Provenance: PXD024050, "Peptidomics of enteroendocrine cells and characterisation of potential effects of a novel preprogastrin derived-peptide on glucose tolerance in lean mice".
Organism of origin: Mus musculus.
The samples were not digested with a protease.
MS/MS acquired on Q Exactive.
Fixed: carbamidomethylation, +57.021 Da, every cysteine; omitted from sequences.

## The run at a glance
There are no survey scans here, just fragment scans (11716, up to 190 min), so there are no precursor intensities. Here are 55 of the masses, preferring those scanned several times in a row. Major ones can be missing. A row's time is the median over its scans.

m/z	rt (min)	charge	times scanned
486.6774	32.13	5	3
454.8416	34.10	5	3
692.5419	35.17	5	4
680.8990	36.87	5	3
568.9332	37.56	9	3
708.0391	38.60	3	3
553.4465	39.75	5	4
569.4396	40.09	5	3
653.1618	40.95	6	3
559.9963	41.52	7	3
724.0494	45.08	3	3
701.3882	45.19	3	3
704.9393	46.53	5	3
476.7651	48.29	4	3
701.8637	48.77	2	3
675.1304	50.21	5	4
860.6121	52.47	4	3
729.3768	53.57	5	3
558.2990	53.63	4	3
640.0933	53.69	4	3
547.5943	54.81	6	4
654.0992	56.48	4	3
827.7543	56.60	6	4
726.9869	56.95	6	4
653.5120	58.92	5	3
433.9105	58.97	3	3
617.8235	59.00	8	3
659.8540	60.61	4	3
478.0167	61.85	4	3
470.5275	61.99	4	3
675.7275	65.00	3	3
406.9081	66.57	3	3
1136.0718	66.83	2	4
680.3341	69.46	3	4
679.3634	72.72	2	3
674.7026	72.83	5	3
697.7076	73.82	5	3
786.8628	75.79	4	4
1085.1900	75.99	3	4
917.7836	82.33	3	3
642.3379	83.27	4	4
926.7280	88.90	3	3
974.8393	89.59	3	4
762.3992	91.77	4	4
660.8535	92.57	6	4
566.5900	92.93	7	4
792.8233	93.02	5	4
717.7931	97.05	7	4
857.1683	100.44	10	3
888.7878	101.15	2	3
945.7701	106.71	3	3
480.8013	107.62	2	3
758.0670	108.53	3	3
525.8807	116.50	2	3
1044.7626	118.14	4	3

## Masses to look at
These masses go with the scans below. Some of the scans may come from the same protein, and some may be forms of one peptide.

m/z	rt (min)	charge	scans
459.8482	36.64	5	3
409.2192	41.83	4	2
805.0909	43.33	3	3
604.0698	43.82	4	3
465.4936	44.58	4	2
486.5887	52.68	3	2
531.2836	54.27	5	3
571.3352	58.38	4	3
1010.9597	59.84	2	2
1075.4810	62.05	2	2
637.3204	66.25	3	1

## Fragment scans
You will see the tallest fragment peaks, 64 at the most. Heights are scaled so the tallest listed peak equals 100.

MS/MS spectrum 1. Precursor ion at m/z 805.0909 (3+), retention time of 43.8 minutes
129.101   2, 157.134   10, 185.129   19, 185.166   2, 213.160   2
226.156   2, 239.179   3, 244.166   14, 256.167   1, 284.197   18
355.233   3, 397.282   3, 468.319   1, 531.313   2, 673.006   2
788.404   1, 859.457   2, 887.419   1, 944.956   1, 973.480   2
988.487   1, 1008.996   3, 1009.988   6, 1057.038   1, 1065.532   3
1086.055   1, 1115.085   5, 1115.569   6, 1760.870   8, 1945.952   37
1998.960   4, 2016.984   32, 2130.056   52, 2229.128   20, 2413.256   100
What each peak is:
244.166 → y2 +PK
531.313 → y5 +SSL
788.404 → y7 +QE
859.457 → y8 +A
988.487 → y9 +E
1760.870 → y16
944.956 → y17 2+ +Q
1945.952 → y18 +G
973.480 → y18 2+
2016.984 → y19 +A
1008.996 → y19 2+
2130.056 → y20 +L
1065.532 → y20 2+
2229.128 → y21 +V
1115.085 → y21 2+
185.129 → b2 +AL
284.197 → b3 +V
397.282 → b4 +L
468.319 → b5 +A
129.101 → y1-H2O
226.156 → y2-H2O
1998.960 → y19-H2O
1057.038 → y20-NH3 2+
157.134 → a2
2413.256 → precursor
185.166 → internal LV-CO
213.160 → internal LV
First choice: ALVLAGQSQGKEDKEAQESSLPK [99%]
From: Gastric inhibitory polypeptide (Gip, P48756)

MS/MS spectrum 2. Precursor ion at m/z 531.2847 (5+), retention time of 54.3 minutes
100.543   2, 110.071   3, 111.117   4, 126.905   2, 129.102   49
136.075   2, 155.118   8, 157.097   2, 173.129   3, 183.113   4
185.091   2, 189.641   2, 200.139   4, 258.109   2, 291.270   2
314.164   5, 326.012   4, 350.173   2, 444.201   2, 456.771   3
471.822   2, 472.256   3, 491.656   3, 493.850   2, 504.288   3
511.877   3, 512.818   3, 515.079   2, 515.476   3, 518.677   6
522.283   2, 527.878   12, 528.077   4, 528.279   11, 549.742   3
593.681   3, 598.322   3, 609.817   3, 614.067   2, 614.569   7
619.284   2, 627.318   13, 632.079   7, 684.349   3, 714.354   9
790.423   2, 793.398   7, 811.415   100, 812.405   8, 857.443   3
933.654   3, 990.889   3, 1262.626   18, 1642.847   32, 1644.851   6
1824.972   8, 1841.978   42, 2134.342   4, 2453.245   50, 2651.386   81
What each peak is:
627.318 → y5
314.164 → y5 2+
714.354 → y6 +S
811.415 → y7 +P
684.349 → y12 2+
2453.245 → y22
1262.626 → y23 2+ +A
200.139 → b2 +KA
522.283 → b10 2+
1841.978 → b17
472.256 → y4-H2O
793.398 → y7-H2O
619.284 → y11-NH3 2+
183.113 → b2-NH3
1824.972 → b17-NH3
527.878 → precursor-NH3 5+
157.097 → internal PS-CO
185.091 → internal PS
110.071 → Imm-H
528.077 → precursor-NH3 5+ isotope
528.279 → precursor-NH3 5+ 2nd isotope
First choice: KAPSGRM[Oxidation]SVLKNLQSLDPSHRISD [85%]; alternatively another sequence or form [15%]
From: Cholecystokinin (Cck, P09240)

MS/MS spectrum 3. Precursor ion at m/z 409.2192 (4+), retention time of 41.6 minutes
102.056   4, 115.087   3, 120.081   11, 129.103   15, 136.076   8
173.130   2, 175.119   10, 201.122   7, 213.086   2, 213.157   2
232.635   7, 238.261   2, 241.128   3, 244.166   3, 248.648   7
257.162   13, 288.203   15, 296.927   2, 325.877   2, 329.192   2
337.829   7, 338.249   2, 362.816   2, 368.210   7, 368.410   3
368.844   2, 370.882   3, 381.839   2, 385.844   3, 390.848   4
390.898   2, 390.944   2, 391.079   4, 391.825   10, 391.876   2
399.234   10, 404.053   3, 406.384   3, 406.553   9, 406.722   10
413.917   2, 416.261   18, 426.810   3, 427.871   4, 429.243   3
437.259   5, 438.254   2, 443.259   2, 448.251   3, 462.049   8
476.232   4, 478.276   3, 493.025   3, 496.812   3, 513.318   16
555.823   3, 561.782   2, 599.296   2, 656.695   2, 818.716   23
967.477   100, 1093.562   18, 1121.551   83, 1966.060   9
What each peak is:
175.119 → y1 +R
288.203 → y2 +L
416.261 → y3 +Q
513.318 → y4 +P
257.162 → y4 2+
329.192 → b3 +TRA
967.477 → b8
1121.551 → b10 +PG
399.234 → y3-NH3
248.648 → y4-NH3 2+
241.128 → b2-NH3
1093.562 → a10
213.086 → internal DP
120.081 → Imm-F
136.076 → Imm-Y
First choice: TRAYGFRDPGPQLR [90%]
From: Chromogranin-A (Chga, P26339)

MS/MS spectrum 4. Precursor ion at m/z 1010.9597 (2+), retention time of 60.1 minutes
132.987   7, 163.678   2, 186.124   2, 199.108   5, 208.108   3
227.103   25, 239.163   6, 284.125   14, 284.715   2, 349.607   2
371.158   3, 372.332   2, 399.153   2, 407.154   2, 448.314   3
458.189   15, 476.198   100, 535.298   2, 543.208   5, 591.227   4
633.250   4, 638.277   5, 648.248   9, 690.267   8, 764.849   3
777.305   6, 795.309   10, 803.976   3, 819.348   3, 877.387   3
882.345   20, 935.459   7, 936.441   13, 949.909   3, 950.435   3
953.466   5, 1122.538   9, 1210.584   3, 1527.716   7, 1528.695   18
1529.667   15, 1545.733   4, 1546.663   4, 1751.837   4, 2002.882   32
What each peak is:
476.198 → y5
591.227 → y6 +D
648.248 → y7 +G
795.309 → y8 +F
882.345 → y9 +S
953.466 → b9
1545.733 → b15
458.189 → y5-H2O
777.305 → y8-H2O
208.108 → b2-H2O
638.277 → b6-NH3
935.459 → b9-H2O
936.441 → b9-NH3
1122.538 → b11-NH3
1527.716 → b15-H2O
1528.695 → b15-NH3
764.849 → b15-NH3 2+
949.909 → b19-NH3 2+
186.124 → internal GK
199.108 → internal PE-CO
227.103 → internal PE
284.125 → internal PEG
371.158 → internal PEGS
399.153 → internal GDPE
407.154 → internal SFGD
First choice: QPGKEDQAVSVSFGDPEGSS [90%]
From: Alpha-defensin 23 (Defa23, Q5G866) (or a close relative)

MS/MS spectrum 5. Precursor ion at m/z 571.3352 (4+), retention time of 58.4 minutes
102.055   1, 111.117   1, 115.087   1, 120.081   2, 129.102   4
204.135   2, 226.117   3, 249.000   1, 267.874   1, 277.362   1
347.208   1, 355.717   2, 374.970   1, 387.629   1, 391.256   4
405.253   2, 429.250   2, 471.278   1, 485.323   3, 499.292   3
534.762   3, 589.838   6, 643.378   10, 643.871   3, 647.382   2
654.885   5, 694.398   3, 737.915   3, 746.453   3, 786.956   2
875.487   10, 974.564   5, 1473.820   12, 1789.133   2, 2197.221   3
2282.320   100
What each peak is:
204.135 → y2 +GK
647.382 → y6
746.453 → y7 +V
875.487 → y8 +E
974.564 → y9 +V
643.378 → y12 2+ +PTL
429.250 → y12 3+
1473.820 → y14 +ST
786.956 → y15 2+ +V
485.323 → b4
355.717 → b6 2+ +PQ
405.253 → b7 2+ +V
499.292 → b9 2+ +ST
654.885 → b12 2+ +PTL
129.102 → y1-H2O
347.208 → b6-NH3 2+
589.838 → b11-NH3 2+
2282.320 → precursor
102.055 → Imm-E
First choice: TRKVPQVSTPTLVEVSRSLGK [90%]
From: Albumin (ALB, P02769, Bos taurus), a common contaminant

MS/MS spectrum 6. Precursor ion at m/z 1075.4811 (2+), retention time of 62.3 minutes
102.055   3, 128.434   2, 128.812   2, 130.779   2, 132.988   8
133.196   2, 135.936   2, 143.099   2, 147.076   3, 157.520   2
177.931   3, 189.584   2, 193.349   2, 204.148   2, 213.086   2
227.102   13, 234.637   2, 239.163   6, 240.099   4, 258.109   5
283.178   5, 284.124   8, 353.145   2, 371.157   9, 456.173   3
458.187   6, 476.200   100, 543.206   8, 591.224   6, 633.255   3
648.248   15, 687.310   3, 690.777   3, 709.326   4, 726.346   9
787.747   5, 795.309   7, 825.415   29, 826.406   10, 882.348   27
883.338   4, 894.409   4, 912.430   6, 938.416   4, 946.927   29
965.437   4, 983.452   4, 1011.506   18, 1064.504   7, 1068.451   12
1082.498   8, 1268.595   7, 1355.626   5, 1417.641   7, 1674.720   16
Relative to scan 4, the neutral mass is about 129.04 Da heavier. Shared peaks include that scan's y5, y6, y7, y8 and y9. Moved by the same mass: scan 4's b9 to 1082.498 (b10 here).
What each peak is:
476.200 → y5
591.224 → y6 +D
648.248 → y7 +G
795.309 → y8 +F
882.348 → y9 +S
1068.451 → y11 +SV
946.927 → y19 2+
258.109 → b2 +EQ
983.452 → b9
1082.498 → b10 +V
1268.595 → b12 +SV
1355.626 → b13 +S
458.187 → y5-H2O
938.416 → y19-NH3 2+
240.099 → b2-H2O
894.409 → b8-H2O
965.437 → b9-H2O
1064.504 → b10-H2O
102.055 → a1
213.086 → internal DP
227.102 → internal PE
283.178 → internal PGK
284.124 → internal PEG
371.157 → internal PEGS
First choice: EQPGKEDQAVSVSFGDPEGSS [90%]
From: Alpha-defensin 23 (Defa23, Q5G866) (or a close relative)

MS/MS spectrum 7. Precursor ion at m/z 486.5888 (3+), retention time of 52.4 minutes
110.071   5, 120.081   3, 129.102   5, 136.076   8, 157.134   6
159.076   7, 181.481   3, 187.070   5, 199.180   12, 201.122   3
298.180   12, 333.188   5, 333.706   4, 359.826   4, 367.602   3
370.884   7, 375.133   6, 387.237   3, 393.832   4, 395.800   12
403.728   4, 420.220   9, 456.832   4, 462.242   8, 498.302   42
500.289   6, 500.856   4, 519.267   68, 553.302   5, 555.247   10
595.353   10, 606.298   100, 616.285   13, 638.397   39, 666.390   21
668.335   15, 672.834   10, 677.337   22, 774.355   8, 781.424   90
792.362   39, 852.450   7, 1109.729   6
What each peak is:
462.242 → y3 +TRW
519.267 → y4 +G
606.298 → y5 +S
677.337 → y6 +A
792.362 → y7 +D
616.285 → y11 2+
672.834 → y12 2+ +L
498.302 → b4
595.353 → b5 +P
298.180 → b5 2+
666.390 → b6 +A
781.424 → b7 +D
852.450 → b8 +A
774.355 → y7-H2O
199.180 → a2
638.397 → a6
159.076 → internal AS
187.070 → internal AD
First choice: LLRDPADASGTRW [99%]
From: Secretogranin-1 (Chgb, P16014)

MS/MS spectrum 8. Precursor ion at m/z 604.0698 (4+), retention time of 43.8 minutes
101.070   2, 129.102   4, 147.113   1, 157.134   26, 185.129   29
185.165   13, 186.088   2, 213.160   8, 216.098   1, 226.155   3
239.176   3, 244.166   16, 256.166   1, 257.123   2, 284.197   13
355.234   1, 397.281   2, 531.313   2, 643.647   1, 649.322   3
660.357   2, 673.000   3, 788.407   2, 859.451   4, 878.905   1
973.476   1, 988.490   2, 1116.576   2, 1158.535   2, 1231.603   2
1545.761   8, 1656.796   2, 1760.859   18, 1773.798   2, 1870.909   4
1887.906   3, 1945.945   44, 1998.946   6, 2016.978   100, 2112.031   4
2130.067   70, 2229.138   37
The same neutral mass as scan 1, in a different charge state and at about the same time. Recurring here: that scan's y8, y9, y16, y18, y18 2+, y19, y20 and y21.
What each peak is:
147.113 → y1 +K
244.166 → y2 +P
531.313 → y5 +SSL
660.357 → y6 +E
788.407 → y7 +Q
859.451 → y8 +A
988.490 → y9 +E
1116.576 → y10 +K
1231.603 → y11 +D
1545.761 → y14 +GKE
1760.859 → y16 +SQ
1945.945 → y18 +GQ
973.476 → y18 2+
649.322 → y18 3+
2016.978 → y19 +A
673.000 → y19 3+
2130.067 → y20 +L
2229.138 → y21 +V
185.129 → b2 +AL
284.197 → b3 +V
397.281 → b4 +L
129.102 → y1-H2O
226.155 → y2-H2O
1656.796 → y15-NH3
1870.909 → y17-H2O
157.134 → a2
185.165 → internal LV-CO
186.088 → internal GQ
213.160 → internal LV
216.098 → internal QS
257.123 → internal AGQ
101.070 → Imm-Q
First choice: ALVLAGQSQGKEDKEAQESSLPK [99%]
From: Gastric inhibitory polypeptide (Gip, P48756)

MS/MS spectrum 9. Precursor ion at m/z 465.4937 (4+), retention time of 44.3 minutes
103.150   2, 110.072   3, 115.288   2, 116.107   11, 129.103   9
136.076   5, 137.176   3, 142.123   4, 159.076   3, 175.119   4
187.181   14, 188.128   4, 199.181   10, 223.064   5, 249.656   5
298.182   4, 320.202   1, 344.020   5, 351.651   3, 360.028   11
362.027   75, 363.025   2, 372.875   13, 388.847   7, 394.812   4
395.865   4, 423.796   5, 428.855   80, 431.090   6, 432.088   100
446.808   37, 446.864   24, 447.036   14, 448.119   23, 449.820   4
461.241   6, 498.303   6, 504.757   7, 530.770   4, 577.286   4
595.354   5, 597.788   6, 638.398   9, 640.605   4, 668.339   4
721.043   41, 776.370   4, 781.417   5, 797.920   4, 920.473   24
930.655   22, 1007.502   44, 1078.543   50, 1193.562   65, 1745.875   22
Compared with scan 7, the neutral mass is about 401.20 Da heavier. Recurring here: that scan's b4, b5, b5 2+ and b7. Shifted by that mass: scan 7's y4 to 920.473 (y8 here), y5 to 1007.502 (y9 here), y6 to 1078.543 (y10 here), y7 to 1193.562 (y11 here).
What each peak is:
175.119 → y1 +R
920.473 → y8
1007.502 → y9 +S
1078.543 → y10 +A
1193.562 → y11 +D
1745.875 → y16
498.303 → b4
249.656 → b4 2+
595.354 → b5 +P
298.182 → b5 2+
781.417 → b7 +AD
530.770 → y10-H2O 2+
199.181 → a2
461.241 → precursor-NH3 4+
First choice: LLRDPADASGTRWASSR [99%]
From: Secretogranin-1 (Chgb, P16014)

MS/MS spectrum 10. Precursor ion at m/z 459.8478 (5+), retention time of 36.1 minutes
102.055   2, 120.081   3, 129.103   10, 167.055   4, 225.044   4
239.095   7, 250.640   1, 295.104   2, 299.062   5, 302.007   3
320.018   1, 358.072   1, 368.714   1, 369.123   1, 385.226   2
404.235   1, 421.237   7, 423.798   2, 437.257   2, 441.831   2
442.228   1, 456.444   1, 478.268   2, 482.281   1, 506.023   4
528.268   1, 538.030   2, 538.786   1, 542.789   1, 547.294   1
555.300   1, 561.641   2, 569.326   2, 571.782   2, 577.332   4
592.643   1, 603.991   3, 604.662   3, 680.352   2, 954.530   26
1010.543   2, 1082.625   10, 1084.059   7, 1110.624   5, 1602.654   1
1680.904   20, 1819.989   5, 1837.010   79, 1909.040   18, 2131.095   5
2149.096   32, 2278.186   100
What each peak is:
368.714 → y7 2+
404.235 → y8 2+ +A
954.530 → y9 +F
1082.625 → y10 +K
577.332 → y11 2+ +A
385.226 → y11 3+
1680.904 → y15
603.991 → y16 3+ +E
1909.040 → y17 +V
1084.059 → y19 2+ +EE
571.782 → b9 2+
1010.543 → y18-H2O 2+
2149.096 → y19-H2O
456.444 → precursor-NH3 5+
528.268 → internal FRSH
102.055 → Imm-E
120.081 → Imm-F
First choice: KEEVEFRSHAKFAGPRPRGP [90%]
From: Gastric inhibitory polypeptide (Gip, P48756)

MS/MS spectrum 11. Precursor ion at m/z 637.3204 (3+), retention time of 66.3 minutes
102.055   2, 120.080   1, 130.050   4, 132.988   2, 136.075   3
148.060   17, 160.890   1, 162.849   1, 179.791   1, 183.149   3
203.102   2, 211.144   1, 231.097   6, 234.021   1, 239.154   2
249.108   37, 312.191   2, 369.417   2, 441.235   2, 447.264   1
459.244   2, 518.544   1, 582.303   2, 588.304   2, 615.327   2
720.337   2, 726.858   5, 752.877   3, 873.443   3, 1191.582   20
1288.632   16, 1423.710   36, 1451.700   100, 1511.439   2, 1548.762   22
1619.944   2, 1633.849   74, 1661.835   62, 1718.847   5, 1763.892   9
What each peak is:
148.060 → y1 +E
249.108 → y2 +T
459.244 → y4 +PI
615.327 → b5
1191.582 → b9
1288.632 → b10 +P
1451.700 → b11 +Y
1548.762 → b12 +P
1661.835 → b13 +I
130.050 → y1-H2O
231.097 → y2-H2O
441.235 → y4-H2O
239.154 → b2-NH3
120.080 → b2-NH3 2+
873.443 → b14-NH3 2+
1423.710 → a11
1633.849 → a13
183.149 → internal PI-CO
211.144 → internal PI
312.191 → internal PIT
102.055 → Imm-E
136.075 → Imm-Y
First choice: VRFPDRQYEPYPITE [99%]
From: Secretogranin-1 (Chgb, P16014)

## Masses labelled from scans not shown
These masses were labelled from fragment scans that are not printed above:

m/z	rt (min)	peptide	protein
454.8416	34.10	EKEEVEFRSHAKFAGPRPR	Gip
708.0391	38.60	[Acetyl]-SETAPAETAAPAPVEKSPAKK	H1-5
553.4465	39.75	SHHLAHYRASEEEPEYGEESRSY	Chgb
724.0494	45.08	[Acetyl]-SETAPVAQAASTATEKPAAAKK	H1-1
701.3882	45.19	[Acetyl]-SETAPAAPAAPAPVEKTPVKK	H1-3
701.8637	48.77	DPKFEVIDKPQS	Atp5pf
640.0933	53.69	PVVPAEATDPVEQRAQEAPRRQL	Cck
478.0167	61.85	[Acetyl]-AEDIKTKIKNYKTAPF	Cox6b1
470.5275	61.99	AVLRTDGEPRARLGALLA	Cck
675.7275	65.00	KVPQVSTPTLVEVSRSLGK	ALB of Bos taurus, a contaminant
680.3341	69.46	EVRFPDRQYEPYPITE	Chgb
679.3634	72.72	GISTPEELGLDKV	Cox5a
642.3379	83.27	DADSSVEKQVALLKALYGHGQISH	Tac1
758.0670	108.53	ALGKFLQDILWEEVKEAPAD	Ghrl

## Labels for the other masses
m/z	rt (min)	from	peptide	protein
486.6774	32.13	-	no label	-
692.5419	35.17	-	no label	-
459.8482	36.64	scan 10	KEEVEFRSHAKFAGPRPRGP	Gip
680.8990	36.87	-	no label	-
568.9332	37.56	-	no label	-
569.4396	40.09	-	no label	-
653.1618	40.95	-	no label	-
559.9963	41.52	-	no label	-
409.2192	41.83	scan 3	TRAYGFRDPGPQLR	Chga
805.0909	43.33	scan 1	ALVLAGQSQGKEDKEAQESSLPK	Gip
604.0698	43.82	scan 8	ALVLAGQSQGKEDKEAQESSLPK	Gip
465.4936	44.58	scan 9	LLRDPADASGTRWASSR	Chgb
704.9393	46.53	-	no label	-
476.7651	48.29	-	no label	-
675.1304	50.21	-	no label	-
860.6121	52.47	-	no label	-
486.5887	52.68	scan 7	LLRDPADASGTRW	Chgb
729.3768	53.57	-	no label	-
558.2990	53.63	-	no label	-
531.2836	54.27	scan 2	KAPSGRM[Oxidation]SVLKNLQSLDPSHRISD	Cck
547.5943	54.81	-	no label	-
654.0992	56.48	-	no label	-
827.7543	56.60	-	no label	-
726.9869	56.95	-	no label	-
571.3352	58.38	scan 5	TRKVPQVSTPTLVEVSRSLGK	ALB of Bos taurus, a contaminant
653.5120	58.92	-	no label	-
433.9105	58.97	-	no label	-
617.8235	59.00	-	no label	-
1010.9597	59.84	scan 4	QPGKEDQAVSVSFGDPEGSS	Defa23 (or a close relative)
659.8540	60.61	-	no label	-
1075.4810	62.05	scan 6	EQPGKEDQAVSVSFGDPEGSS	Defa23 (or a close relative)
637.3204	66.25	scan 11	VRFPDRQYEPYPITE	Chgb
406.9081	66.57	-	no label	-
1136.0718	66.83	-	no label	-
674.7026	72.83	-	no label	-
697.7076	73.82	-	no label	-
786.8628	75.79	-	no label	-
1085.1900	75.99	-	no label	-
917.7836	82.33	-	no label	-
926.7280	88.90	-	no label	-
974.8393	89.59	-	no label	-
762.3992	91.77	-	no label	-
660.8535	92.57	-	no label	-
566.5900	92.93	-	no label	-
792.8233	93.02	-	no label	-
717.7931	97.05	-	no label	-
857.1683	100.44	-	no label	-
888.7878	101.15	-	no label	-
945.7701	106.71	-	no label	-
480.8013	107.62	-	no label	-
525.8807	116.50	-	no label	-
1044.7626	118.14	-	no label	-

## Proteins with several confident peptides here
- Scans 1, 8 and 10: 2 peptides of Gastric inhibitory polypeptide (Gip, P48756). These scans cover residues 23-42 and 90-112 of its 144 residues.
- Scans 4 and 6: 2 peptides of Alpha-defensin 23 (Defa23, Q5G866). These scans cover residues 33-53 of its 93 residues. Each could also come from a close relative.
- Scans 7, 9 and 11: 3 peptides of Secretogranin-1 (Chgb, P16014). These scans cover residues 85-101 and 497-511 of its 677 residues.